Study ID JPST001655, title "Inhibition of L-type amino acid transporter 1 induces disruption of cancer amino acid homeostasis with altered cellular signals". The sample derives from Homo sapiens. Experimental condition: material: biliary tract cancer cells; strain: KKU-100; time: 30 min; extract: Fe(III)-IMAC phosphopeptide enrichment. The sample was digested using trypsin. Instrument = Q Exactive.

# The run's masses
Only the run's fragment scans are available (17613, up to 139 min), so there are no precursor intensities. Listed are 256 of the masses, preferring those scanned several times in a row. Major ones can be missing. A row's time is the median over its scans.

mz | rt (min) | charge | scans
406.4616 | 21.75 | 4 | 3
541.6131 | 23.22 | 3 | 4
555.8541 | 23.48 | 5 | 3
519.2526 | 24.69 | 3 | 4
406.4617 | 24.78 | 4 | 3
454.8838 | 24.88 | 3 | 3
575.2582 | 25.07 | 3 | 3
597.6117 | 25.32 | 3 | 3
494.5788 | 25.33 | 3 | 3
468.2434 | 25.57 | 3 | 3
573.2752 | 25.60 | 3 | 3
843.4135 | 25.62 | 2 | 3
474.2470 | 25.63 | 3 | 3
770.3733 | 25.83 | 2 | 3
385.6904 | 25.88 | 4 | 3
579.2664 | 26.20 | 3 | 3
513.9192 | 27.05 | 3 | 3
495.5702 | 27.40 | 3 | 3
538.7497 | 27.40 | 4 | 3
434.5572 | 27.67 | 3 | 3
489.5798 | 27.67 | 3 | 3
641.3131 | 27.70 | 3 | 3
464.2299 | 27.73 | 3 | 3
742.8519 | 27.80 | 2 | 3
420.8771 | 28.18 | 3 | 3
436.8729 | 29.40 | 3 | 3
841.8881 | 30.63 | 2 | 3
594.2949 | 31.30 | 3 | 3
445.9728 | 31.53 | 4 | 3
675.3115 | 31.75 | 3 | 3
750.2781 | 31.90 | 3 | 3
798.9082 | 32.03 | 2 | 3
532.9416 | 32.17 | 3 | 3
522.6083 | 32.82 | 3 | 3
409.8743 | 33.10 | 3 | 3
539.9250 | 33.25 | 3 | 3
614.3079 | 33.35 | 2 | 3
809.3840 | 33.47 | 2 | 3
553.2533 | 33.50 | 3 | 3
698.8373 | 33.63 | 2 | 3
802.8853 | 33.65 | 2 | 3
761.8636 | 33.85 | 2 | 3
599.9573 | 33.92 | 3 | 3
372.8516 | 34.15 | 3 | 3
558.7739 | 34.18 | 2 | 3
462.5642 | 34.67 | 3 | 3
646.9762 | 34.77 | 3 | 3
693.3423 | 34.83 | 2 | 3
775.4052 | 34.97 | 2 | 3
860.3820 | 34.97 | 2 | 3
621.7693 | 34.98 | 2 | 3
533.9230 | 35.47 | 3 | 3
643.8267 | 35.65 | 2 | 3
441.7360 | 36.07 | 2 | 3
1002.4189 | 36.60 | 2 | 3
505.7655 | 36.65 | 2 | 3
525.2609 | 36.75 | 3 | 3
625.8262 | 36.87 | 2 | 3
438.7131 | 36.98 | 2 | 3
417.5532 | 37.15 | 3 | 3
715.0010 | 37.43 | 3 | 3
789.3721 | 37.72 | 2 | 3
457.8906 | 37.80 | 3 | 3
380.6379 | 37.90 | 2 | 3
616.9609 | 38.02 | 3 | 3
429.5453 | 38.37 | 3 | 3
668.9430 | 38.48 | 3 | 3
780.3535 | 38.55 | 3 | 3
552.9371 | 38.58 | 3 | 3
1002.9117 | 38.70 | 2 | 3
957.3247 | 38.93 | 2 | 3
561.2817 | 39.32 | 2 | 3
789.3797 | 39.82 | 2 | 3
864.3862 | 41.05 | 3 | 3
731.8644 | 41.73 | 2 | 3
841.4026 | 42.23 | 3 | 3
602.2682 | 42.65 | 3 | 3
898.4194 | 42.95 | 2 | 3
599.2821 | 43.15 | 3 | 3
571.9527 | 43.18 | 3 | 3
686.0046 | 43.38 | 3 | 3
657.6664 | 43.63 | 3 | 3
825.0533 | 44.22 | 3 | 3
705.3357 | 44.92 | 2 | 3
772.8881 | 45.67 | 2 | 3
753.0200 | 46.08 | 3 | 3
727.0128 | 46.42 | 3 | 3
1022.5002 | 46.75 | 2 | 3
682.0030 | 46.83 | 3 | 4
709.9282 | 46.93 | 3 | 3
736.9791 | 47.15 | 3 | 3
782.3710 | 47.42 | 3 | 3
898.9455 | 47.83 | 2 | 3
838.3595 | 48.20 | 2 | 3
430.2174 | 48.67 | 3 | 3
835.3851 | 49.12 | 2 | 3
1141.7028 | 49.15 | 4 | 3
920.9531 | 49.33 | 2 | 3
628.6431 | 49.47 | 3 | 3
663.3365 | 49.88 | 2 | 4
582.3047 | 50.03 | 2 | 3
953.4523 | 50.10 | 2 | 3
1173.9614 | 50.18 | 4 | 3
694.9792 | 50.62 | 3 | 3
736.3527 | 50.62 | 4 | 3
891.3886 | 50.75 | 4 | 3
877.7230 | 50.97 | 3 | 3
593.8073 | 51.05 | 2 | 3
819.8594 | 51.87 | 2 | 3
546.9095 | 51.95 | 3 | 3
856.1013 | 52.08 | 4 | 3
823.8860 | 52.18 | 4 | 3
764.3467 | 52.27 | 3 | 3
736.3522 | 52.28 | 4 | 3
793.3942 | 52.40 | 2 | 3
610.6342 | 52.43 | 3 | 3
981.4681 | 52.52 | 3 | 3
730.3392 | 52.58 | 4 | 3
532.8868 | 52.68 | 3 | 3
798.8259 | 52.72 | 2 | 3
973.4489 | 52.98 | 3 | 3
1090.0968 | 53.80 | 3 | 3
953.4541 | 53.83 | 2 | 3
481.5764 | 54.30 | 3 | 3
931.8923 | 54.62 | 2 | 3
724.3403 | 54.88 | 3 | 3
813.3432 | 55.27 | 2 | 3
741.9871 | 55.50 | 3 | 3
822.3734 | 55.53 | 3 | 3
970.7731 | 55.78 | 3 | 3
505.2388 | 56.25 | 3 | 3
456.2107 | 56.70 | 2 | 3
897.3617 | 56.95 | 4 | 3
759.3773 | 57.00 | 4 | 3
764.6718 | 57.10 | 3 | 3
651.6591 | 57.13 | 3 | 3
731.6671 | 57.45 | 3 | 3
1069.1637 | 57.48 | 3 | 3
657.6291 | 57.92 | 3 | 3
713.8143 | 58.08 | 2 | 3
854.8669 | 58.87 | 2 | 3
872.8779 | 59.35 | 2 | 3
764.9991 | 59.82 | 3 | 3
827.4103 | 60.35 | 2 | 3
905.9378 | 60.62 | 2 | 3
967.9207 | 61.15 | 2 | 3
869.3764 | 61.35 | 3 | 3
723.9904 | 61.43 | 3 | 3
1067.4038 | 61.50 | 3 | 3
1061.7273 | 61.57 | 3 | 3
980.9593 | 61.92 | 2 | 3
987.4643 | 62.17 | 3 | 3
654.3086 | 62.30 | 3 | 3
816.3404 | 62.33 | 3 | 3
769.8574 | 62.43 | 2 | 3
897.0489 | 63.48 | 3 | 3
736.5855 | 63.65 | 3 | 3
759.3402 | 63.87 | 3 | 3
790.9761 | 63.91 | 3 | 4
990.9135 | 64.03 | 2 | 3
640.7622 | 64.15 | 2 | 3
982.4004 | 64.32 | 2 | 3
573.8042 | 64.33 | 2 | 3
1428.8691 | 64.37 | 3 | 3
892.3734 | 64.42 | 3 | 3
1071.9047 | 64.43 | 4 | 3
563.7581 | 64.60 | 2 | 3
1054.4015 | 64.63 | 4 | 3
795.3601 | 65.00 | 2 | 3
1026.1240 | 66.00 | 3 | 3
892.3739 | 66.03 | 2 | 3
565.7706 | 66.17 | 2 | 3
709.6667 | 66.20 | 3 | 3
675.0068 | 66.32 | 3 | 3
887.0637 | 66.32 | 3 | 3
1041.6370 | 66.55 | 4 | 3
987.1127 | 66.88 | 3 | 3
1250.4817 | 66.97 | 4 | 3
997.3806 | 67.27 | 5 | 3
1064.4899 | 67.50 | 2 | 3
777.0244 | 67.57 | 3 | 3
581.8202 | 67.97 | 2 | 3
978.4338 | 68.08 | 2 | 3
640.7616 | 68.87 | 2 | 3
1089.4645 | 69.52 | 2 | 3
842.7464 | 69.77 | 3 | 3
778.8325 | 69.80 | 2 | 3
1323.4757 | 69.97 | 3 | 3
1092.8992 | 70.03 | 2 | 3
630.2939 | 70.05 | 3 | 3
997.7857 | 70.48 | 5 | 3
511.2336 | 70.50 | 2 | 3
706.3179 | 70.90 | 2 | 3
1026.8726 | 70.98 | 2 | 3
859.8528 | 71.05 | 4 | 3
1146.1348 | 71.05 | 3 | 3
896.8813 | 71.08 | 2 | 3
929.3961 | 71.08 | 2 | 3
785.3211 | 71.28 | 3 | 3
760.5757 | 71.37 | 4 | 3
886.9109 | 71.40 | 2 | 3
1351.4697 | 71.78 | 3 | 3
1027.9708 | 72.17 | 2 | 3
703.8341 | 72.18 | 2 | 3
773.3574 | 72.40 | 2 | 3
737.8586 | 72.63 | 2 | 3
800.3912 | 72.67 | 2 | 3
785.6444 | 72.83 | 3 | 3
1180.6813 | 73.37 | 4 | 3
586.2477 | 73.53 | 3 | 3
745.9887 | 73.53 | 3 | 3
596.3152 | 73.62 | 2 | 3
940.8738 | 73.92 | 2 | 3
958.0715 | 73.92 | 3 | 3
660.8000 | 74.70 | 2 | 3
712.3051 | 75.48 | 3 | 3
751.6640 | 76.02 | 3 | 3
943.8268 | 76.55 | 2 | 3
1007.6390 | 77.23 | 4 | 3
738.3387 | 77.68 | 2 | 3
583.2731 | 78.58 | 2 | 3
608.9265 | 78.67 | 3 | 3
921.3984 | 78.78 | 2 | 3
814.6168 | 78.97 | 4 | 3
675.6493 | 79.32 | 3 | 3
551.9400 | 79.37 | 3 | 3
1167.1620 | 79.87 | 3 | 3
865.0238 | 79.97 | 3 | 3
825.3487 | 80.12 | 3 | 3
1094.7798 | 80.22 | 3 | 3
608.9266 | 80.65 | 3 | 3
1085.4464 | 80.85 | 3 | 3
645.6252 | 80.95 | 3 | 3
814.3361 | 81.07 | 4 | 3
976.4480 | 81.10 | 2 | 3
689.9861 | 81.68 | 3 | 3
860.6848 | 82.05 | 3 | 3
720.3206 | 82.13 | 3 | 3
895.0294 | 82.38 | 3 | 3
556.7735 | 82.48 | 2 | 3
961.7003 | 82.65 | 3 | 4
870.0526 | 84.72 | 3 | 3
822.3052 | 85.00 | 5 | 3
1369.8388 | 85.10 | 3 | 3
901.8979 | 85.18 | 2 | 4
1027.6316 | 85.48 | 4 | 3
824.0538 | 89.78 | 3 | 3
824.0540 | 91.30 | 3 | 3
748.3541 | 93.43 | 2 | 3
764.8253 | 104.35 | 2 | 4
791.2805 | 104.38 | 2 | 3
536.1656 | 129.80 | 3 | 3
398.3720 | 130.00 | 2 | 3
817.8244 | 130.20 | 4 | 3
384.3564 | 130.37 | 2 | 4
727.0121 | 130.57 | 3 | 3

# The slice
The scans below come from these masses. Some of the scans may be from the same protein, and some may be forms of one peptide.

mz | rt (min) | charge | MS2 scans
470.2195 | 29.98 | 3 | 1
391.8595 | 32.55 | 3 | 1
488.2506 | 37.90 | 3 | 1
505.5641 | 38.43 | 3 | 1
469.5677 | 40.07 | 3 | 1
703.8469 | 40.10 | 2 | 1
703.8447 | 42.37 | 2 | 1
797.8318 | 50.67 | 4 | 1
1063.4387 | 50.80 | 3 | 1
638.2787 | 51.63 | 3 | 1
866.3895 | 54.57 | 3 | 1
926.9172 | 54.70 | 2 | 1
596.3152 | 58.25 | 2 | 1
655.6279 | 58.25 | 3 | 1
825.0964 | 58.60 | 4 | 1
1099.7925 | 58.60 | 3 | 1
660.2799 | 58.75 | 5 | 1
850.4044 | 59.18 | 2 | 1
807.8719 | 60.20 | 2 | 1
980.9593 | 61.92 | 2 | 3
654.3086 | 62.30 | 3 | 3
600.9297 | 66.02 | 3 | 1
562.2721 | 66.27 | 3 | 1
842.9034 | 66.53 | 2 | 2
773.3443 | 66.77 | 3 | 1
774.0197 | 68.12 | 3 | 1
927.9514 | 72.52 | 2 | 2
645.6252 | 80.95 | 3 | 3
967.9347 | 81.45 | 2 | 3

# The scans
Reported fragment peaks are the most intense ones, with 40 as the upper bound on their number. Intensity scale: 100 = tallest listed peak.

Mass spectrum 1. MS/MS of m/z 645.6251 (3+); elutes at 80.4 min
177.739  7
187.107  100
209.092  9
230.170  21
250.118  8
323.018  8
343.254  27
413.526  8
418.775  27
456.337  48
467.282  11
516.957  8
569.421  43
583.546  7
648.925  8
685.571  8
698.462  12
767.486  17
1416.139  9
Annotated peaks:
187.107 y2 +PA
343.254 b1 +[+229.1629]-L
456.337 b2 +I
569.421 b3 +I
698.462 b4 +E
767.486 b5-H3PO4
230.170 tag ion
Best candidate: [+229.1629]-LIIES[+79.9663]PSNTSS[+79.9663]TEPA
Reliability: very low
Next best: [+229.1629]-LIIES[+79.9663]PSNTS[+79.9663]STEPA (very low); [+229.1629]-LIIES[+79.9663]PS[+79.9663]NTSSTEPA (very low); [+229.1629]-LIIES[+79.9663]PSNT[+79.9663]SSTEPA (very low)
The peaks do not settle the modification site.
Protein: Coilin (COIL, P38432), if the peptide is right

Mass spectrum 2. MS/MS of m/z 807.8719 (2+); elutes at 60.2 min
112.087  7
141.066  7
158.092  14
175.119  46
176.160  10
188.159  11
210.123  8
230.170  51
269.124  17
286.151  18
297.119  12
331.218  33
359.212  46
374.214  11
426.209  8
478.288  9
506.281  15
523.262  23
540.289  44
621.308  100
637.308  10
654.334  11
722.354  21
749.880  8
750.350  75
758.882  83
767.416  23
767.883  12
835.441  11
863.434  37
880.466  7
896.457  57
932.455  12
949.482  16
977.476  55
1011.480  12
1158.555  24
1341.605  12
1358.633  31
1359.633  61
Annotated peaks:
175.119 y1 +R
374.214 y3 +AQ
359.212 b1 +[+229.1629]-E
506.281 b2 +F
621.308 b3 +D
750.350 b4 +E
863.434 b5 +L
977.476 b6 +N
158.092 y1-NH3
286.151 y2-NH3
540.289 y5-H3PO4
654.334 y6-H3PO4
767.416 y7-H3PO4
896.457 y8-H3PO4
1011.480 y9-H3PO4
1158.555 y10-H3PO4
331.218 a1
478.288 a2
722.354 a4
835.441 a5
949.482 a6
758.882 p-H3PO4 2+
112.087 immonium R-NH3
230.170 tag ion
Best candidate: [+229.1629]-EFDELNPS[+79.9663]AQR
Reliability: high
Protein: Sarcoplasmic/endoplasmic reticulum calcium ATPase 2 (ATP2A2, P16615)

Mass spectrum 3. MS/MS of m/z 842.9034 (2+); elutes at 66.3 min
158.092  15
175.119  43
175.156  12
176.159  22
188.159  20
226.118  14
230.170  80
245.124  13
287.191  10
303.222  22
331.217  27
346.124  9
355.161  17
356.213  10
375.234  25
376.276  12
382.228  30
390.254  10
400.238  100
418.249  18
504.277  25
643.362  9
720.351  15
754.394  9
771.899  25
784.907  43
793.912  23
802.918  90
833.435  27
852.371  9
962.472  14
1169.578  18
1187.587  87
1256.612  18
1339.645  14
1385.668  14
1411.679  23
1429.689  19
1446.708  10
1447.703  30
Annotated peaks:
175.119 y1 +R
375.234 y3 +LS
504.277 y4 +E
720.351 y6 +SE
833.435 y7 +L
962.472 y8 +E
1187.587 y10 +PQ
331.217 b1 +[+229.1629]-T
852.371 b5
158.092 y1-NH3
245.124 y2-NH3
1169.578 y10-H2O
1256.612 y11-H3PO4
400.238 b2-H3PO4
754.394 b5-H3PO4
303.222 a1
793.912 p-H3PO4 2+
226.118 PQ internal
346.124 SEE internal
355.161 PQE internal
230.170 tag ion
Best candidate: [+229.1629]-TS[+79.9663]PQELSEELSR
Reliability: high
Protein: E3 ubiquitin-protein ligase NEDD4-like (NEDD4L, Q96PU5)

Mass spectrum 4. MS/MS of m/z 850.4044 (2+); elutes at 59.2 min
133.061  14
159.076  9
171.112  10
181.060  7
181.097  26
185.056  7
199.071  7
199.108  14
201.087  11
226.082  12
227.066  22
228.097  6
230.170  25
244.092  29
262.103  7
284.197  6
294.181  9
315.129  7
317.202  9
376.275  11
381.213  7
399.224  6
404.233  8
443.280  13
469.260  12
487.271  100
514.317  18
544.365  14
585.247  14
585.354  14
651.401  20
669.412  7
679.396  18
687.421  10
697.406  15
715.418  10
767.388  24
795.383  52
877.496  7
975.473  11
Annotated peaks:
133.061 y1 +N
262.103 y2 +E
317.202 b1 +[+229.1629]-S
404.233 b2 +S
585.247 b3 +T[+79.9663]
795.383 b5 +PL
244.092 y2-H2O
315.129 y3-H2O
487.271 b3-H3PO4
697.406 b5-H3PO4
975.473 b7-H2O
767.388 a5
159.076 SA internal
171.112 PT-CO internal
181.097 PT-H2O internal
199.108 PT internal
201.087 AE internal
399.224 PTIS internal
230.170 tag ion
Best candidate: [+229.1629]-SST[+79.9663]PLPTISSSAEN
Reliability: fairly high
Protein: Lamina-associated polypeptide 2, isoforms beta/gamma (TMPO, P42167)

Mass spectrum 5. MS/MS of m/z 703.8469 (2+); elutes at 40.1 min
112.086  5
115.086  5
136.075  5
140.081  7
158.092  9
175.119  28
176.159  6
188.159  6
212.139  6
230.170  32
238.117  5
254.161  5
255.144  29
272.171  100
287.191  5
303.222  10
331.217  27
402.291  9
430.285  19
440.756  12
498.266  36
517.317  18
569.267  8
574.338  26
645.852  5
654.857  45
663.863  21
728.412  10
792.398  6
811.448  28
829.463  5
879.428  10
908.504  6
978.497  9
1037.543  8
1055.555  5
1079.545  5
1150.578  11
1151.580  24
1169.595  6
Annotated peaks:
175.119 y1 +R
272.171 y2 +P
498.266 y4 +PE
331.217 b1 +[+229.1629]-T
430.285 b2 +V
517.317 b3 +S
574.338 b4 +G
728.412 b6 +PG
158.092 y1-NH3
254.161 y2-H2O
255.144 y2-NH3
792.398 y8-H3PO4
879.428 y9-H3PO4
978.497 y10-H3PO4
811.448 b7-H3PO4
908.504 b8-H3PO4
1037.543 b9-H3PO4
303.222 a1
402.291 a2
654.857 p-H3PO4 2+
112.086 immonium R-NH3
230.170 tag ion
Best candidate: [+229.1629]-TVSGPGT[+79.9663]PEPR
Reliability: high
Protein: Protein unc-45 homolog A (UNC45A, Q9H3U1)

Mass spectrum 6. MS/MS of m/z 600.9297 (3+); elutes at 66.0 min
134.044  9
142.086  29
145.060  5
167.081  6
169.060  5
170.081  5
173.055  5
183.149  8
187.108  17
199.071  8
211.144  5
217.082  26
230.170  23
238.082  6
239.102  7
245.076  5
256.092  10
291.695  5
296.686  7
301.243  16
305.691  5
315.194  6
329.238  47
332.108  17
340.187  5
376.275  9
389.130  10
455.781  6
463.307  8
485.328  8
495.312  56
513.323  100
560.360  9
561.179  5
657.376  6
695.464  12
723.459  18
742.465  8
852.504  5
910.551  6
Annotated peaks: -
Best candidate: no peptide assigned

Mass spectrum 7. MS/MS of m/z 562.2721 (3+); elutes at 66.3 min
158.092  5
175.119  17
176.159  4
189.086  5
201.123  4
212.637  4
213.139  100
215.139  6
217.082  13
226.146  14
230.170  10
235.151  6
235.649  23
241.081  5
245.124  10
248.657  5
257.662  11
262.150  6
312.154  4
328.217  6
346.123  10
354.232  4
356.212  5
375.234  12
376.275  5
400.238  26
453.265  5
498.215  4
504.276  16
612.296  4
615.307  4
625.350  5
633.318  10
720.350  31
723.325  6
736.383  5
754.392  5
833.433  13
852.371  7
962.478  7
Same neutral mass as scan 3, in a different charge state and at about the same time. Shared peaks include that scan's b5, y1, y3, y4, y6, y7 and y8.
Annotated peaks:
175.119 y1 +R
262.150 y2 +S
375.234 y3 +L
504.276 y4 +E
633.318 y5 +E
720.350 y6 +S
833.433 y7 +L
962.478 y8 +E
498.215 b2 +[+229.1629]-TS[+79.9663]
723.325 b4 +PQ
852.371 b5 +E
158.092 y1-NH3
245.124 y2-NH3
615.307 y5-H2O
400.238 b2-H3PO4
625.350 b4-H3PO4
754.392 b5-H3PO4
189.086 SE-CO internal
201.123 LS internal
217.082 SE internal
346.123 SEE internal
230.170 tag ion
Best candidate: [+229.1629]-TS[+79.9663]PQELSEELSR
Reliability: medium
Next best: [+229.1629]-T[+79.9663]SPQELSEELSR (very low)
The peaks do not settle the modification site.
Protein: E3 ubiquitin-protein ligase NEDD4-like (NEDD4L, Q96PU5)

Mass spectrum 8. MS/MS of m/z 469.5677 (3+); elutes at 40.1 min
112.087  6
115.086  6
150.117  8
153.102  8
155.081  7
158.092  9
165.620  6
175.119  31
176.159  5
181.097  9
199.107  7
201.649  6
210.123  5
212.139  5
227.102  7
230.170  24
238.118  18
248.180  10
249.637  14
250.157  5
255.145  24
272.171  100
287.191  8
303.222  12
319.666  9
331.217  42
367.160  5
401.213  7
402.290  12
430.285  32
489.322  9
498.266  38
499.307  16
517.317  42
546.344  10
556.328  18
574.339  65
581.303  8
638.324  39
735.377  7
Same neutral mass as scan 5, in a different charge state and at about the same time. Recurring here: that scan's b1, b2, b3, b4, y1, y2 and y4.
Annotated peaks:
175.119 y1 +R
272.171 y2 +P
401.213 y3 +E
498.266 y4 +P
249.637 y4 2+
331.217 b1 +[+229.1629]-T
430.285 b2 +V
517.317 b3 +S
574.339 b4 +G
158.092 y1-NH3
255.145 y2-NH3
581.303 y5-H3PO4
638.324 y6-H3PO4
319.666 y6-H3PO4 2+
735.377 y7-H3PO4
499.307 b3-H2O
556.328 b4-H2O
303.222 a1
402.290 a2
489.322 a3
546.344 a4
155.081 GP internal
199.107 PE-CO internal
227.102 PE internal
112.087 immonium R-NH3
230.170 tag ion
Best candidate: [+229.1629]-TVSGPGT[+79.9663]PEPR
Reliability: high
Protein: Protein unc-45 homolog A (UNC45A, Q9H3U1)

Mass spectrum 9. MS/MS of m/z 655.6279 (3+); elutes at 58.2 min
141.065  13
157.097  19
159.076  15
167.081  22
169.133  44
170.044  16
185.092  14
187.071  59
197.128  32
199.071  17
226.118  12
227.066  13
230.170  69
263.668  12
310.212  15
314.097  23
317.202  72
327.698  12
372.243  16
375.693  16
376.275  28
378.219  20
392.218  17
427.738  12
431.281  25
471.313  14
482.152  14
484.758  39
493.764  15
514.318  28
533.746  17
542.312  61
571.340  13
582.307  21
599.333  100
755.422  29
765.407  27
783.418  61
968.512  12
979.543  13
Annotated peaks:
317.202 b1 +[+229.1629]-S
542.312 b3 +PQ
599.333 b4 +G
783.418 b6 +PS
979.543 b8 +PV
187.071 y2-H2O
582.307 b4-NH3
765.407 b6-H2O
514.318 a3
571.340 a4
755.422 a6
157.097 PS-CO internal
167.081 PS-H2O internal
169.133 PV-CO internal
185.092 PS internal
197.128 PV internal
226.118 PQ internal
310.212 PVL internal
230.170 tag ion
Best candidate: [+229.1629]-SPQGPSPVLAEDS[+79.9663]EGEG
Reliability: fairly high
Protein: Cell cycle checkpoint control protein RAD9A (RAD9A, Q99638)

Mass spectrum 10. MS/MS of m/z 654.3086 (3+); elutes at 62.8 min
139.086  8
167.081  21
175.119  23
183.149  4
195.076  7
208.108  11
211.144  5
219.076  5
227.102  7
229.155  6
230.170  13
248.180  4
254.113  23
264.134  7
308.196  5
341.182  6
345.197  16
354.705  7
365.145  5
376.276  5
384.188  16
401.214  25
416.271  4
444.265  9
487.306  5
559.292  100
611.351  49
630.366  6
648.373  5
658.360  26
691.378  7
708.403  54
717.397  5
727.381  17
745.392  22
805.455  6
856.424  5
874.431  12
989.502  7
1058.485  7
Annotated peaks:
175.119 y1 +R
401.214 y3 +PE
611.351 y5 +PL
708.403 y6 +P
354.705 y6 2+
805.455 y7 +P
345.197 b1 +[+229.1629]-D
444.265 b2 +V
559.292 b3 +D
658.360 b4 +V
745.392 b5 +S
874.431 b6 +E
384.188 y3-NH3
691.378 y6-NH3
989.502 y9-H3PO4
727.381 b5-H2O
856.424 b6-H2O
1058.485 b8-H3PO4
416.271 a2
630.366 a4
717.397 a5
183.149 PL-CO internal
211.144 PL internal
227.102 PE internal
308.196 PPL internal
230.170 tag ion
Best candidate: [+229.1629]-DVDVSEDS[+79.9663]PPPLPER
Reliability: high
Protein: Tyrosine-protein phosphatase non-receptor type 12 (PTPN12, Q05209)

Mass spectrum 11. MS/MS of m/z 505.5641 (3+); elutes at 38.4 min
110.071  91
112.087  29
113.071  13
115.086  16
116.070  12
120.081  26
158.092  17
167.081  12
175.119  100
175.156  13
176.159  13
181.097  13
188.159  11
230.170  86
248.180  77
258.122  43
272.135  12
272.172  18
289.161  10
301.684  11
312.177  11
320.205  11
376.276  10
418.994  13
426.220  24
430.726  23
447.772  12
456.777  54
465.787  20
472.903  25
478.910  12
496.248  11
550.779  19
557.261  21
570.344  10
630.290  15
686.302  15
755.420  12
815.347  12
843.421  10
Annotated peaks:
175.119 y1 +R
289.161 y2 +N
426.220 y3 +H
557.261 y4 +M
686.302 y5 +E
815.347 y6 +E
158.092 y1-NH3
272.135 y2-NH3
301.684 b3-H3PO4 2+
430.726 b5-H3PO4 2+
496.248 b6-H3PO4 2+
472.903 p-H3PO4 3+
110.071 immonium H
112.087 immonium R-NH3
120.081 immonium F
230.170 tag ion
Best candidate: [+229.1629]-FS[+79.9663]REEMHNR
Reliability: high
Protein: Raftlin (RFTN1, Q14699)

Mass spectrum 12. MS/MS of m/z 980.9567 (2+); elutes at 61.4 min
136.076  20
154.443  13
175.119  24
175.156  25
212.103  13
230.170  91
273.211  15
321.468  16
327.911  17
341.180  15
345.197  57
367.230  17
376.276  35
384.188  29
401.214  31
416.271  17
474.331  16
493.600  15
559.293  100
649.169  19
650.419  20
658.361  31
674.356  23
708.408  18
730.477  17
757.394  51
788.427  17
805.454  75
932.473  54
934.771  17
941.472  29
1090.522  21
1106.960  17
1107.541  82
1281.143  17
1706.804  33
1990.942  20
The same neutral mass as scan 10, at another charge. The peaks in common include scan 10's b1, b3, b4, y1, y3, y6 and y7.
Annotated peaks:
175.119 y1 +R
401.214 y3 +PE
708.408 y6 +PPL
805.454 y7 +P
345.197 b1 +[+229.1629]-D
559.293 b3 +VD
658.361 b4 +V
384.188 y3-NH3
788.427 y7-NH3
416.271 a2
230.170 tag ion
Best candidate: [+229.1629]-DVDVSEDS[+79.9663]PPPLPER
Reliability: medium
Next best: [+229.1629]-DVDVS[+79.9663]EDSPPPLPER (very low)
The peaks do not settle the modification site.
Protein: Tyrosine-protein phosphatase non-receptor type 12 (PTPN12, Q05209)

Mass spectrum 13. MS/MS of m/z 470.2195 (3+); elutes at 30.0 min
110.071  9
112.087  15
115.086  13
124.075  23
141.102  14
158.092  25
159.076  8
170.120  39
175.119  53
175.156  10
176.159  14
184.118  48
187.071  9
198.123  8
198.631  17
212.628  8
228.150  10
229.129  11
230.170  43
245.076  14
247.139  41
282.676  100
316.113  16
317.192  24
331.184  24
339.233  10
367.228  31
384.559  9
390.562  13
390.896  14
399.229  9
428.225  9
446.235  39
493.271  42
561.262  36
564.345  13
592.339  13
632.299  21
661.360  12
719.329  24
Annotated peaks:
175.119 y1 +R
317.192 y3 +AA
446.235 y4 +E
561.262 y5 +D
632.299 y6 +A
719.329 y7 +S
367.228 b1 +[+229.1629]-H
184.118 b1 2+
212.628 b2 2+ +G
158.092 y1-NH3
229.129 y2-NH3
428.225 y4-H2O
493.271 b3-H3PO4
247.139 b3-H3PO4 2+
592.339 b4-H3PO4
339.233 a1
159.076 SA internal
187.071 AD internal
245.076 DE internal
316.113 ADE internal
110.071 immonium H
112.087 immonium R-NH3
230.170 tag ion
Best candidate: [+229.1629]-HGS[+79.9663]VSADEAAR
Reliability: high
Protein: Ceroid-lipofuscinosis neuronal protein 6 (CLN6, Q9NWW5)

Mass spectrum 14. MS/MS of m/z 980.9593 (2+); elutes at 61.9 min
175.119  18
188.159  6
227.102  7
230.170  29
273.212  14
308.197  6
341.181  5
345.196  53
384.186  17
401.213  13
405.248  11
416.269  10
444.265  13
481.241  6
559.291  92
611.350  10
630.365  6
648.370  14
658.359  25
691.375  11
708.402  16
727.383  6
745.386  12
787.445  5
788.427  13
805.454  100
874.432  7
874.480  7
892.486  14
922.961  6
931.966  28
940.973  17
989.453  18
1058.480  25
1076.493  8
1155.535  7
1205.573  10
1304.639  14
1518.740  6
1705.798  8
Same neutral mass as scan 10, in a different charge state. The peaks in common include scan 10's b4, b5, b6, y1, y3, y5, y6 and y7.
Annotated peaks:
175.119 y1 +R
401.213 y3 +PE
611.350 y5 +PL
708.402 y6 +P
805.454 y7 +P
345.196 b1 +[+229.1629]-D
444.265 b2 +V
559.291 b3 +D
658.359 b4 +V
745.386 b5 +S
874.432 b6 +E
989.453 b7 +D
384.186 y3-NH3
691.375 y6-NH3
787.445 y7-H2O
788.427 y7-NH3
874.480 y8-H3PO4
1205.573 y11-H3PO4
1304.639 y12-H3PO4
1518.740 y14-H3PO4
727.383 b5-H2O
1058.480 b8-H3PO4
1155.535 b9-H3PO4
416.269 a2
630.365 a4
931.966 p-H3PO4 2+
227.102 PE internal
308.197 PPL internal
405.248 PPPL internal
230.170 tag ion
Best candidate: [+229.1629]-DVDVSEDS[+79.9663]PPPLPER
Reliability: high
Protein: Tyrosine-protein phosphatase non-receptor type 12 (PTPN12, Q05209)

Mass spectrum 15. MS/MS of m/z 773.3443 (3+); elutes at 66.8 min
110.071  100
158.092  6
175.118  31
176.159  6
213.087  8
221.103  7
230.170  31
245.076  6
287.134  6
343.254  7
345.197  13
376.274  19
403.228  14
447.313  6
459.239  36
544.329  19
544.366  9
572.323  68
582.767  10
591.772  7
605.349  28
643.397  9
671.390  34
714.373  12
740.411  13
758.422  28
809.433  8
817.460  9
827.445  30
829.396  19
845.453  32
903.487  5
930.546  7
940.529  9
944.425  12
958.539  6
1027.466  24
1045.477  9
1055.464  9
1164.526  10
Annotated peaks:
175.118 y1 +R
403.228 y3 +VE
345.197 b1 +[+229.1629]-D
459.239 b2 +N
572.323 b3 +L
671.390 b4 +V
758.422 b5 +S
845.453 b6 +S
958.539 b7 +I
158.092 y1-NH3
287.134 y2-NH3
714.373 y6-H3PO4
829.396 y7-H3PO4
944.425 y8-H3PO4
740.411 b5-H2O
827.445 b6-H2O
940.529 b7-H2O
544.329 a3
643.397 a4
817.460 a6
930.546 a7
110.071 immonium H
230.170 tag ion
Best candidate: [+229.1629]-DNLVSSIHT[+79.9663]DDS[+79.9663]LEVER
Reliability: low
Next best: [+229.1629]-DNLVSS[+79.9663]IHTDDS[+79.9663]LEVER (very low)
The peaks do not settle the modification site.
Protein: Zinc finger MYM-type protein 4 (ZMYM4, Q5VZL5)

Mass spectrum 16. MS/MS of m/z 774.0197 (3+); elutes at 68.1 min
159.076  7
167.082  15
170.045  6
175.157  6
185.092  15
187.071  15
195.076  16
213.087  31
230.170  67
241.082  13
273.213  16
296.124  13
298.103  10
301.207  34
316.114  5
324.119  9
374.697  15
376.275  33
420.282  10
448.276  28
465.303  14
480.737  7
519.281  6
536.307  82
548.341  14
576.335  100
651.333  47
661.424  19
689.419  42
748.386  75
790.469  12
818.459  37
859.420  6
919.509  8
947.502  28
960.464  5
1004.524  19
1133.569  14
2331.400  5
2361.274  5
Annotated peaks:
376.275 y1 +K[+229.1629]
536.307 y2 +C[+57.0215]
651.333 y3 +D
748.386 y4 +P
374.697 y4 2+
301.207 b1 +[+229.1629]-A
448.276 b2 +F
576.335 b3 +Q
689.419 b4 +L
818.459 b5 +E
947.502 b6 +E
1004.524 b7 +G
1133.569 b8 +E
519.281 y2-NH3
859.420 y5-H2O
960.464 y6-H3PO4
480.737 y6-H3PO4 2+
273.213 a1
420.282 a2
548.341 a3
661.424 a4
790.469 a5
919.509 a6
159.076 EG-CO internal
185.092 PD-CO internal
187.071 EG internal
213.087 PD internal
298.103 EEG-H2O internal
316.114 EEG internal
230.170 tag ion
Best candidate: [+229.1629]-AFQLEEGEET[+79.9663]EPDC[+57.0215]K[+229.1629]
Reliability: high
Protein: Coilin (COIL, P38432)

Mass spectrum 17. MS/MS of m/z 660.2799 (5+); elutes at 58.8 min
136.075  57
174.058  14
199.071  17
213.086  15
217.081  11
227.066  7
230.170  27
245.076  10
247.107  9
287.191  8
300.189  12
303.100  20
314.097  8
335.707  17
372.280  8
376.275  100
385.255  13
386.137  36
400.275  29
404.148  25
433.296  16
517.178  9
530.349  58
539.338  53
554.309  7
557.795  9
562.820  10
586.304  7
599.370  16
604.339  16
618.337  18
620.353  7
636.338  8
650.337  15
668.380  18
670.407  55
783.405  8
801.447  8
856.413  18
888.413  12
Annotated peaks:
376.275 y1 +K[+229.1629]
539.338 y2 +Y
668.380 y3 +E
783.405 y4 +D
287.191 b1 +[+229.1629]-G
400.275 b2 +L
557.795 b9 2+
586.304 b10 2+ +G
650.337 b11 2+ +Q
888.413 b15-H3PO4 2+
372.280 a2
199.071 DT-H2O internal
217.081 DT internal
227.066 ED-H2O internal
245.076 ED internal
136.075 immonium Y
230.170 tag ion
Best candidate: [+229.1629]-GLM[+15.9949]AGGRPEGQYS[+79.9663]EDEDT[+79.9663]DTDEYK[+229.1629]
Reliability: low
Next best: [+229.1629]-GLM[+15.9949]AGGRPEGQYS[+79.9663]EDEDTDT[+79.9663]DEYK[+229.1629] (very low)
The peaks do not settle the modification site.
Protein: Chaperone Ric-8A (RIC8A, Q9NPQ8), if the peptide is right

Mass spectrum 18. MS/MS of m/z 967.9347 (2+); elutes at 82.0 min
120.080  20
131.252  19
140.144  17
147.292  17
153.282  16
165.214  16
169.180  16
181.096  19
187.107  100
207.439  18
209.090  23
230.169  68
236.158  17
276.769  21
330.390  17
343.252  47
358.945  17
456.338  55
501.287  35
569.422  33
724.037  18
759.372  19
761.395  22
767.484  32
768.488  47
Annotated peaks:
187.107 y2 +PA
343.252 b1 +[+229.1629]-L
456.338 b2 +I
569.422 b3 +I
767.484 b5-H3PO4
230.169 tag ion
Best candidate: [+229.1629]-LIIES[+79.9663]PSNTSS[+79.9663]TEPA
Reliability: very low
Next best: [+229.1629]-LIIES[+79.9663]PSNTS[+79.9663]STEPA (very low); [+229.1629]-LIIES[+79.9663]PSNT[+79.9663]SSTEPA (very low); [+229.1629]-LIIES[+79.9663]PS[+79.9663]NTSSTEPA (very low)
The peaks do not settle the modification site.
Protein: Coilin (COIL, P38432), if the peptide is right

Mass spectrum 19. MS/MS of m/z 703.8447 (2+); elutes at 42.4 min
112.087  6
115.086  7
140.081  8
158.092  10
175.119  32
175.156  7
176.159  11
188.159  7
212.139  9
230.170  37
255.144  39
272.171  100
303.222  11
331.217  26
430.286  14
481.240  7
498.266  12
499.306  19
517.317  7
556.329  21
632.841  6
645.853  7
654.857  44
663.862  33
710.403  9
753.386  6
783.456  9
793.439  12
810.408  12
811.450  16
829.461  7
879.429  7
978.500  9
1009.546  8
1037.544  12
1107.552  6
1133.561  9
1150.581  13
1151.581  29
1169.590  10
The same precursor as scan 5, but 2 min later. A modification may sit on another residue here, which would move the fragments between the two sites. Shared peaks include scan 5's b1, b2, y1, y2 and y4.
Annotated peaks:
175.119 y1 +R
272.171 y2 +P
498.266 y4 +PE
753.386 y7 +PGT
810.408 y8 +G
331.217 b1 +[+229.1629]-T
430.286 b2 +V
158.092 y1-NH3
255.144 y2-NH3
481.240 y4-NH3
879.429 y9-H3PO4
978.500 y10-H3PO4
499.306 b3-H3PO4
556.329 b4-H3PO4
710.403 b6-H3PO4
811.450 b7-H3PO4
1037.544 b9-H3PO4
303.222 a1
654.857 p-H3PO4 2+
112.087 immonium R-NH3
230.170 tag ion
Best candidate: [+229.1629]-TVS[+79.9663]GPGTPEPR
Reliability: high
Protein: Protein unc-45 homolog A (UNC45A, Q9H3U1)

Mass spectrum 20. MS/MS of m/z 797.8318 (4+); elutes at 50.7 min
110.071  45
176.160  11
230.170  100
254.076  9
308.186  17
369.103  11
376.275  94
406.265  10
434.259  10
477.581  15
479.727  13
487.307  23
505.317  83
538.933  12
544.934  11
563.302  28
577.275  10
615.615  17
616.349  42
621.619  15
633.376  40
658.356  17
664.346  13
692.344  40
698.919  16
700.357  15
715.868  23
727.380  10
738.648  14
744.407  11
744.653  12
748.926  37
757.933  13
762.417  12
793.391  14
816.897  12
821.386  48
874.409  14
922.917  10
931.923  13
Annotated peaks:
376.275 y1 +K[+229.1629]
505.317 y2 +E
633.376 y3 +Q
762.417 y4 +E
434.259 b2 +[+229.1629]-GF
563.302 b3 +E
692.344 b4 +E
821.386 b5 +E
479.727 b6 2+ +H
658.356 b7 2+ +K[+229.1629]
715.868 b8 2+ +D
477.581 b8 3+
816.897 b10 2+ +SD
544.934 b10 3+
874.409 b11 2+ +D
931.923 b12 2+ +D
621.619 b12 3+
487.307 y2-H2O
616.349 y3-NH3
308.186 y3-H2O 2+
744.407 y4-H2O
922.917 b12-H2O 2+
406.265 a2
664.346 a4
793.391 a5
110.071 immonium H
230.170 tag ion
Best candidate: [+229.1629]-GFEEEHK[+229.1629]DSDDDS[+79.9663]S[+79.9663]DDEQEK[+229.1629]
Reliability: fairly high
Protein: Splicing factor 3B subunit 2 (SF3B2, Q13435)

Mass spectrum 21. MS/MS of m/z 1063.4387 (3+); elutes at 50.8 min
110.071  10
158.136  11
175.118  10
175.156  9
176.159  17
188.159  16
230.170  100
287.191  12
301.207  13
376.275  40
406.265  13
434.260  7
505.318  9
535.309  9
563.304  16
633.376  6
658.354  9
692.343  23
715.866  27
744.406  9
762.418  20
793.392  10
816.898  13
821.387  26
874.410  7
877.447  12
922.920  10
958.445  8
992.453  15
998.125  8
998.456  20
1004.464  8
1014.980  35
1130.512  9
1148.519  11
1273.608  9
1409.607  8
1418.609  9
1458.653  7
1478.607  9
The same neutral mass as scan 20, at another charge and at about the same time. Recurring here: that scan's b7 2+, b8 2+, b10 2+, b11 2+, y1, y2, y3 and y4.
Annotated peaks:
376.275 y1 +K[+229.1629]
505.318 y2 +E
633.376 y3 +Q
762.418 y4 +E
877.447 y5 +D
287.191 b1 +[+229.1629]-G
434.260 b2 +F
563.304 b3 +E
692.343 b4 +E
821.387 b5 +E
958.445 b6 +H
658.354 b7 2+ +K[+229.1629]
715.866 b8 2+ +D
816.898 b10 2+ +SD
874.410 b11 2+ +D
744.406 y4-H2O
922.920 b12-H2O 2+
406.265 a2
535.309 a3
793.392 a5
110.071 immonium H
230.170 tag ion
Best candidate: [+229.1629]-GFEEEHK[+229.1629]DSDDDS[+79.9663]S[+79.9663]DDEQEK[+229.1629]
Reliability: medium
Next best: [+229.1629]-GFEEEHK[+229.1629]DS[+79.9663]DDDSS[+79.9663]DDEQEK[+229.1629] (very low); [+229.1629]-GFEEEHK[+229.1629]DS[+79.9663]DDDS[+79.9663]SDDEQEK[+229.1629] (very low)
The peaks do not settle the modification site.
Protein: Splicing factor 3B subunit 2 (SF3B2, Q13435)

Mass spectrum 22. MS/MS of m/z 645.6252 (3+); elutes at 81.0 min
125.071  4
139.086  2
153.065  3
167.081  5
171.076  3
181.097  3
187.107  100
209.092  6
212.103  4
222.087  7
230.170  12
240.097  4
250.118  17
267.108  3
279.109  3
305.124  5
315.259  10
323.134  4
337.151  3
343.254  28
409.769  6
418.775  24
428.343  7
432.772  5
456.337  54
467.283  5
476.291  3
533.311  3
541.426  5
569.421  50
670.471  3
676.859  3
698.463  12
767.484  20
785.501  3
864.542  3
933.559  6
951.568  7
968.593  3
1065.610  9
Annotated peaks:
187.107 y2 +PA
343.254 b1 +[+229.1629]-L
456.337 b2 +I
569.421 b3 +I
698.463 b4 +E
767.484 b5-H3PO4
864.542 b6-H3PO4
951.568 b7-H3PO4
1065.610 b8-H3PO4
315.259 a1
428.343 a2
541.426 a3
670.471 a4
230.170 tag ion
Best candidate: [+229.1629]-LIIES[+79.9663]PSNTSS[+79.9663]TEPA
Reliability: very low
Next best: [+229.1629]-LIIES[+79.9663]PSNTS[+79.9663]STEPA (very low); [+229.1629]-LIIES[+79.9663]PSNTSST[+79.9663]EPA (very low); [+229.1629]-LIIES[+79.9663]PSNT[+79.9663]SSTEPA (very low)
The peaks do not settle the modification site.
Protein: Coilin (COIL, P38432)

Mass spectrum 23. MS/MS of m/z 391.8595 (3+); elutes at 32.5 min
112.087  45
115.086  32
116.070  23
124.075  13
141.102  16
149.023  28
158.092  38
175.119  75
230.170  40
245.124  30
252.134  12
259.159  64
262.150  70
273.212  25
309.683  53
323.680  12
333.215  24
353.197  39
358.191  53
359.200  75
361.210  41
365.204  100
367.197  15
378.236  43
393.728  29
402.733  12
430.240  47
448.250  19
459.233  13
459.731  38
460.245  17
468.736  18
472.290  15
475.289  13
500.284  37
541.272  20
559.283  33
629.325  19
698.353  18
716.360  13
Annotated peaks:
175.119 y1 +R
262.150 y2 +S
361.210 b1 +[+229.1629]-M
259.159 b2 2+ +R
323.680 b3 2+ +E
158.092 y1-NH3
245.124 y2-NH3
430.240 y4-H3PO4
559.283 y5-H3PO4
500.284 b2-NH3
629.325 b3-NH3
358.191 b4-H3PO4 2+
333.215 a1
359.200 p-H3PO4 3+
112.087 immonium R-NH3
230.170 tag ion
Best candidate: [+229.1629]-MRES[+79.9663]VSR
Reliability: medium
Next best: [+229.1629]-MRESVS[+79.9663]R (very low)
The peaks do not settle the modification site.
Protein: RAF proto-oncogene serine/threonine-protein kinase (RAF1, P04049)

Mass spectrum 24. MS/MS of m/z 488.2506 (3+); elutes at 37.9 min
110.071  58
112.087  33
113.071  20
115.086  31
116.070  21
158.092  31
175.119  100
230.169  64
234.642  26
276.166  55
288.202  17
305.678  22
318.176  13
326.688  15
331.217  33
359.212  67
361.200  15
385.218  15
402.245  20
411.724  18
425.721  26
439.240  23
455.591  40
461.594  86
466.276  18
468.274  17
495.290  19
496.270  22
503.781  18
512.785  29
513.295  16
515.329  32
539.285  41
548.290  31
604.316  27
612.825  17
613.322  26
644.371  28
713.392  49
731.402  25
Annotated peaks:
175.119 y1 +R
288.202 y2 +L
402.245 y3 +N
515.329 y4 +L
644.371 y5 +E
359.212 b1 +[+229.1629]-E
496.270 b2 +H
326.688 b3 2+ +R
158.092 y1-NH3
385.218 y3-NH3
713.392 y6-H3PO4
503.781 y8-H3PO4 2+
318.176 b3-NH3 2+
361.200 b4-H3PO4 2+
425.721 b5-H3PO4 2+
539.285 b7-H3PO4 2+
331.217 a1
468.274 a2
455.591 p-H3PO4 3+
110.071 immonium H
112.087 immonium R-NH3
230.169 tag ion
Best candidate: [+229.1629]-EHRS[+79.9663]ELNLR
Reliability: high
Protein: Glucose-6-phosphate isomerase (GPI, P06744)

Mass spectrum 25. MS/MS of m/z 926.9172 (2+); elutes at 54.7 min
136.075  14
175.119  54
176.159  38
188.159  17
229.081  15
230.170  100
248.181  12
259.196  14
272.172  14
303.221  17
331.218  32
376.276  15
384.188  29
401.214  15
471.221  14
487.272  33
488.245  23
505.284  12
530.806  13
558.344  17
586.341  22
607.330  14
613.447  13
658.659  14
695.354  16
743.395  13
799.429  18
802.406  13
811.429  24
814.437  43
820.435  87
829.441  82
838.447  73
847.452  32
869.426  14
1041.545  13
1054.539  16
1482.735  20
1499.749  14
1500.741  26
Annotated peaks:
175.119 y1 +R
401.214 y3 +PE
488.245 y4 +S
802.406 y7 +SQV
331.218 b1 +[+229.1629]-T
505.284 b3 +SS
384.188 y3-NH3
471.221 y4-NH3
487.272 b3-H2O
586.341 b4-H2O
303.221 a1
230.170 tag ion
Best candidate: [+229.1629]-TSSVS[+79.9663]S[+79.9663]ISQVSPER
Reliability: low
Next best: [+229.1629]-TSS[+79.9663]VSS[+79.9663]ISQVSPER (very low); [+229.1629]-TS[+79.9663]SVSS[+79.9663]ISQVSPER (very low); [+229.1629]-TSS[+79.9663]VS[+79.9663]SISQVSPER (very low)
The peaks do not settle the modification site.
Protein: Phosphatidylinositol 4-kinase alpha (PI4KA, P42356), if the peptide is right

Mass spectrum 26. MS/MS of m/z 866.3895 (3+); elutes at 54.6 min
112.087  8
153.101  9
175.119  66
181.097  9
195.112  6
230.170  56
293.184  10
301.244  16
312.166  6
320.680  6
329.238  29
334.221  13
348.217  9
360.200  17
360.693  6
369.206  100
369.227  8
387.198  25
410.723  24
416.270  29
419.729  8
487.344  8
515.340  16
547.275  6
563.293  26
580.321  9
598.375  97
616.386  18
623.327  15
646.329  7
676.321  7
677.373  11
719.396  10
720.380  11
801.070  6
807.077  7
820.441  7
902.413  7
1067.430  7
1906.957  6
Annotated peaks:
175.119 y1 +R
387.198 y3 +PD
320.680 y5 2+ +PR
369.206 y6 2+ +P
329.238 b1 +[+229.1629]-V
416.270 b2 +S
515.340 b3 +V
623.327 y5-NH3
312.166 y5-NH3 2+
719.396 y6-H2O
720.380 y6-NH3
360.200 y6-H2O 2+
360.693 y6-NH3 2+
820.441 y7-H3PO4
410.723 y7-H3PO4 2+
676.321 y12-H3PO4 2+
902.413 y16-H3PO4 2+
598.375 b4-H3PO4
301.244 a1
487.344 a3
195.112 PP internal
563.293 PPRPD internal
112.087 immonium R-NH3
230.170 tag ion
Best candidate: [+229.1629]-VSVT[+79.9663]PPEESQNSDT[+79.9663]PPRPDR
Reliability: fairly high
Protein: Tyrosine-protein phosphatase non-receptor type 12 (PTPN12, Q05209)

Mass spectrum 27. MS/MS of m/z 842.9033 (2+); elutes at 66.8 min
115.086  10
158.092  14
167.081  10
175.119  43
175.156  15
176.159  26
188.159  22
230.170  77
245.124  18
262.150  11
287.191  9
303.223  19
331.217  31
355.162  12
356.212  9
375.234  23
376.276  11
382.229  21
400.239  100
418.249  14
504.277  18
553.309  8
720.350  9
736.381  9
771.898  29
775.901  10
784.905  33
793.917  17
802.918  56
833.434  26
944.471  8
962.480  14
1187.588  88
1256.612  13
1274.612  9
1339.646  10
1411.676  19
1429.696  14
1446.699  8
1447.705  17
Same precursor as scan 3. Recurring here: scan 3's b1, y1, y3, y4, y6, y7, y8 and y10.
Annotated peaks:
175.119 y1 +R
262.150 y2 +S
375.234 y3 +L
504.277 y4 +E
720.350 y6 +SE
833.434 y7 +L
962.480 y8 +E
1187.588 y10 +PQ
331.217 b1 +[+229.1629]-T
158.092 y1-NH3
245.124 y2-NH3
944.471 y8-H2O
1256.612 y11-H3PO4
400.239 b2-H3PO4
303.223 a1
793.917 p-H3PO4 2+
355.162 PQE internal
230.170 tag ion
Best candidate: [+229.1629]-TS[+79.9663]PQELSEELSR
Reliability: high
Protein: E3 ubiquitin-protein ligase NEDD4-like (NEDD4L, Q96PU5)

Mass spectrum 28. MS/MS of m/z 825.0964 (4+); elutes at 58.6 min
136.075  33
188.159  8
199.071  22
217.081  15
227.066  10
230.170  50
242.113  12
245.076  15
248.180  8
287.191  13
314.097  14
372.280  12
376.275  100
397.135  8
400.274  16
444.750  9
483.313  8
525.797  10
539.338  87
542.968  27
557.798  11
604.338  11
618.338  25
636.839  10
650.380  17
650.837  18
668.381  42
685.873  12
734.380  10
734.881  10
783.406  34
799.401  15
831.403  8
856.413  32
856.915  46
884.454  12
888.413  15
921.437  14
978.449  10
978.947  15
Annotated peaks:
376.275 y1 +K[+229.1629]
539.338 y2 +Y
668.381 y3 +E
783.406 y4 +D
884.454 y5 +T
287.191 b1 +[+229.1629]-G
400.274 b2 +L
444.750 b7 2+
557.798 b9 2+ +PE
483.313 b3-CH4SO
888.413 b15-H3PO4 2+
372.280 a2
199.071 DT-H2O internal
217.081 DT internal
227.066 ED-H2O internal
245.076 ED internal
136.075 immonium Y
230.170 tag ion
Best candidate: [+229.1629]-GLM[+15.9949]AGGRPEGQYS[+79.9663]EDEDT[+79.9663]DTDEYK[+229.1629]
Reliability: medium
Next best: [+229.1629]-GLM[+15.9949]AGGRPEGQY[+79.9663]S[+79.9663]EDEDTDTDEYK[+229.1629] (very low); [+229.1629]-GLM[+15.9949]AGGRPEGQY[+79.9663]SEDEDT[+79.9663]DTDEYK[+229.1629] (very low)
The peaks do not settle the modification site.
Protein: Chaperone Ric-8A (RIC8A, Q9NPQ8)

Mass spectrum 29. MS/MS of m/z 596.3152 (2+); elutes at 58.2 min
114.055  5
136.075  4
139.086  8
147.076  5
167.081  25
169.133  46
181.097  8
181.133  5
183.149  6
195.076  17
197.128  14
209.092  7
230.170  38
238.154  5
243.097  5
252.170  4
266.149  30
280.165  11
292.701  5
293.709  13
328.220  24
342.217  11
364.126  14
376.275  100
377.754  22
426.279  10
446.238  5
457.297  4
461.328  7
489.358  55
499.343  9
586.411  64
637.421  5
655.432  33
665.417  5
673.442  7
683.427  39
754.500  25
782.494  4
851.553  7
Annotated peaks:
376.275 y1 +K[+229.1629]
489.358 y2 +L
586.411 y3 +P
114.055 b1 +[+42.0106]-A
243.097 b2 +E
655.432 y4-H3PO4
328.220 y4-H3PO4 2+
754.500 y5-H3PO4
377.754 y5-H3PO4 2+
851.553 y6-H3PO4
426.279 y6-H3PO4 2+
169.133 PV-CO internal
197.128 PV internal
364.126 PVS[+79.9663] internal
230.170 tag ion
Best candidate: [+42.0106]-AEPVS[+79.9663]PLK[+229.1629]
Reliability: high
Protein: Mitofusin-1 (MFN1, Q8IWA4)

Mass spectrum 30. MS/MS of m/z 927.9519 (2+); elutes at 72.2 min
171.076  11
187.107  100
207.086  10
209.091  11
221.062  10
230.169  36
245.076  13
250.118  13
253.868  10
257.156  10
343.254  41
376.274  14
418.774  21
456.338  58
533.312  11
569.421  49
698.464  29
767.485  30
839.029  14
Annotated peaks:
187.107 y2 +PA
343.254 b1 +[+229.1629]-L
456.338 b2 +I
569.421 b3 +I
698.464 b4 +E
767.485 b5-H3PO4
230.169 tag ion
Best candidate: [+229.1629]-LIIES[+79.9663]PSNTSSTEPA
Reliability: medium
Protein: Coilin (COIL, P38432), if the peptide is right

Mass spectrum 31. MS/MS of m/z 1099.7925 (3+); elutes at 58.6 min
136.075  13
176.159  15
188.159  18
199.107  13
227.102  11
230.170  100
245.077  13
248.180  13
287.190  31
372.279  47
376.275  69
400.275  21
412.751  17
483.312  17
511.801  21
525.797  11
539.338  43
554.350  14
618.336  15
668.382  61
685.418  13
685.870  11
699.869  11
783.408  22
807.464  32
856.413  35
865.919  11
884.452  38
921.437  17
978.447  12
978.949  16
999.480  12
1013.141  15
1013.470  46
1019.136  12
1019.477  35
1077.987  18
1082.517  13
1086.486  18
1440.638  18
Annotated peaks:
376.275 y1 +K[+229.1629]
539.338 y2 +Y
668.382 y3 +E
783.408 y4 +D
884.452 y5 +T
999.480 y6 +D
287.190 b1 +[+229.1629]-G
400.275 b2 +L
1082.517 y7-H3PO4
483.312 b3-CH4SO
554.350 b4-CH4SO
372.279 a2
136.075 immonium Y
230.170 tag ion
Best candidate: [+229.1629]-GLM[+15.9949]AGGRPEGQYS[+79.9663]EDEDT[+79.9663]DTDEYK[+229.1629]
Reliability: low
Next best: [+229.1629]-GLM[+15.9949]AGGRPEGQY[+79.9663]SEDEDT[+79.9663]DTDEYK[+229.1629] (low)
The peaks do not settle the modification site.
Protein: Chaperone Ric-8A (RIC8A, Q9NPQ8)

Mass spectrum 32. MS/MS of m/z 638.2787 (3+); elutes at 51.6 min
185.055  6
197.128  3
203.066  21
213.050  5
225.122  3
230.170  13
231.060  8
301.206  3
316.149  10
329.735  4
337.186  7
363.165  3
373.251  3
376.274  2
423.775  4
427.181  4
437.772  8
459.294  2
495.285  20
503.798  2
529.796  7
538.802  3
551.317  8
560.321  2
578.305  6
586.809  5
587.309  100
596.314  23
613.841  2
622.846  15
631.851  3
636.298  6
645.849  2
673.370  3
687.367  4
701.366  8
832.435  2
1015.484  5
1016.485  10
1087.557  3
Annotated peaks:
301.206 b1 +[+229.1629]-A
329.735 b2 2+ +K[+229.1629]
373.251 b3 2+ +S
437.772 b4 2+ +E
495.285 b5 2+ +D
636.298 b7 2+ +S[+79.9663]D
203.066 y2-H3PO4
316.149 y3-H3PO4
529.796 b6-H3PO4 2+
587.309 b7-H3PO4 2+
701.366 b9-H3PO4 2+
230.170 tag ion
Best candidate: [+229.1629]-AK[+229.1629]SEDS[+79.9663]DVELS[+79.9663]D
Reliability: high
Protein: Zinc finger MYM-type protein 4 (ZMYM4, Q5VZL5)

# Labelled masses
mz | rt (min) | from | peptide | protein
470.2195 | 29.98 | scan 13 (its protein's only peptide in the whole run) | [+229.1629]-HGS[+79.9663]VSADEAAR | CLN6 (rests on one peptide)
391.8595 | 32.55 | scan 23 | [+229.1629]-MRES[+79.9663]VSR (site uncertain) | RAF1
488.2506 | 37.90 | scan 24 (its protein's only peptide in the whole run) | [+229.1629]-EHRS[+79.9663]ELNLR | GPI (rests on one peptide)
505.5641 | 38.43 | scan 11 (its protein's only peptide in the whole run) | [+229.1629]-FS[+79.9663]REEMHNR | RFTN1 (rests on one peptide)
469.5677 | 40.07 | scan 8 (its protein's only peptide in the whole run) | [+229.1629]-TVSGPGT[+79.9663]PEPR | UNC45A (rests on one peptide)
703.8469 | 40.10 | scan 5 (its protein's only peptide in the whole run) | [+229.1629]-TVSGPGT[+79.9663]PEPR | UNC45A (rests on one peptide)
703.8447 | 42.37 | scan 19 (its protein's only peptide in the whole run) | [+229.1629]-TVS[+79.9663]GPGTPEPR | UNC45A (rests on one peptide)
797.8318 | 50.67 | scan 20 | [+229.1629]-GFEEEHK[+229.1629]DSDDDS[+79.9663]S[+79.9663]DDEQEK[+229.1629] | SF3B2
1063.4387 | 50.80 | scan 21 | [+229.1629]-GFEEEHK[+229.1629]DSDDDS[+79.9663]S[+79.9663]DDEQEK[+229.1629] (site uncertain) | SF3B2
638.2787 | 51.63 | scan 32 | [+229.1629]-AK[+229.1629]SEDS[+79.9663]DVELS[+79.9663]D | ZMYM4
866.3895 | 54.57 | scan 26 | [+229.1629]-VSVT[+79.9663]PPEESQNSDT[+79.9663]PPRPDR | PTPN12
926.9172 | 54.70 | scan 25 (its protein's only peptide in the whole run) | [+229.1629]-TSSVS[+79.9663]S[+79.9663]ISQVSPER (only a guess) | PI4KA, if the peptide is right (rests on one peptide)
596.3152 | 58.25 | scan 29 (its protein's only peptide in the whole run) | [+42.0106]-AEPVS[+79.9663]PLK[+229.1629] | MFN1 (rests on one peptide)
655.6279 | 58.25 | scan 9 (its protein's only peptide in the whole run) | [+229.1629]-SPQGPSPVLAEDS[+79.9663]EGEG | RAD9A (rests on one peptide)
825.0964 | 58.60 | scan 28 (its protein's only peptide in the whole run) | [+229.1629]-GLM[+15.9949]AGGRPEGQYS[+79.9663]EDEDT[+79.9663]DTDEYK[+229.1629] (site uncertain) | RIC8A (rests on one peptide)
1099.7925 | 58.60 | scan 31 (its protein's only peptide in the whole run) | [+229.1629]-GLM[+15.9949]AGGRPEGQYS[+79.9663]EDEDT[+79.9663]DTDEYK[+229.1629] (site uncertain) | RIC8A (rests on one peptide)
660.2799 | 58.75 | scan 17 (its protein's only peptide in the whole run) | [+229.1629]-GLM[+15.9949]AGGRPEGQYS[+79.9663]EDEDT[+79.9663]DTDEYK[+229.1629] (only a guess) | RIC8A, if the peptide is right (rests on one peptide)
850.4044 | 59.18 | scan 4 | [+229.1629]-SST[+79.9663]PLPTISSSAEN | TMPO
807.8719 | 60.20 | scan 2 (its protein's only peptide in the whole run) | [+229.1629]-EFDELNPS[+79.9663]AQR | ATP2A2 (rests on one peptide)
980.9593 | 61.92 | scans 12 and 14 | [+229.1629]-DVDVSEDS[+79.9663]PPPLPER | PTPN12
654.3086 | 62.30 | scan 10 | [+229.1629]-DVDVSEDS[+79.9663]PPPLPER | PTPN12
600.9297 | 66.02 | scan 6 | unknown | -
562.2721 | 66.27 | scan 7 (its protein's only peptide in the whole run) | [+229.1629]-TS[+79.9663]PQELSEELSR (site uncertain) | NEDD4L (rests on one peptide)
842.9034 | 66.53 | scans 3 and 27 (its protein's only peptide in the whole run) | [+229.1629]-TS[+79.9663]PQELSEELSR | NEDD4L (rests on one peptide)
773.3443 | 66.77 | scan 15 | [+229.1629]-DNLVSSIHT[+79.9663]DDS[+79.9663]LEVER (site uncertain) | ZMYM4
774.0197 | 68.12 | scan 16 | [+229.1629]-AFQLEEGEET[+79.9663]EPDC[+57.0215]K[+229.1629] | COIL
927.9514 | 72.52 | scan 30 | [+229.1629]-LIIES[+79.9663]PSNTSSTEPA (uncertain) | COIL, if the peptide is right
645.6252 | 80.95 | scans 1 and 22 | [+229.1629]-LIIES[+79.9663]PSNTSS[+79.9663]TEPA (site uncertain) | COIL
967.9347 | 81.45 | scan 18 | [+229.1629]-LIIES[+79.9663]PSNTSS[+79.9663]TEPA (only a guess) | COIL, if the peptide is right

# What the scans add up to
- Scans 10, 12, 14 and 26: 2 peptides of Tyrosine-protein phosphatase non-receptor type 12 (PTPN12, Q05209). These scans cover residues 506-525 and 666-680 of its 780 residues.
- Scans 15 and 32: 2 peptides of Zinc finger MYM-type protein 4 (ZMYM4, Q5VZL5). These scans cover residues 99-115 and 1537-1548 of its 1548 residues.
- Scans 16 and 22: 2 peptides of Coilin (COIL, P38432). These scans cover residues 113-127 and 562-576 of its 576 residues. Scans 1, 18 and 30 may belong here too.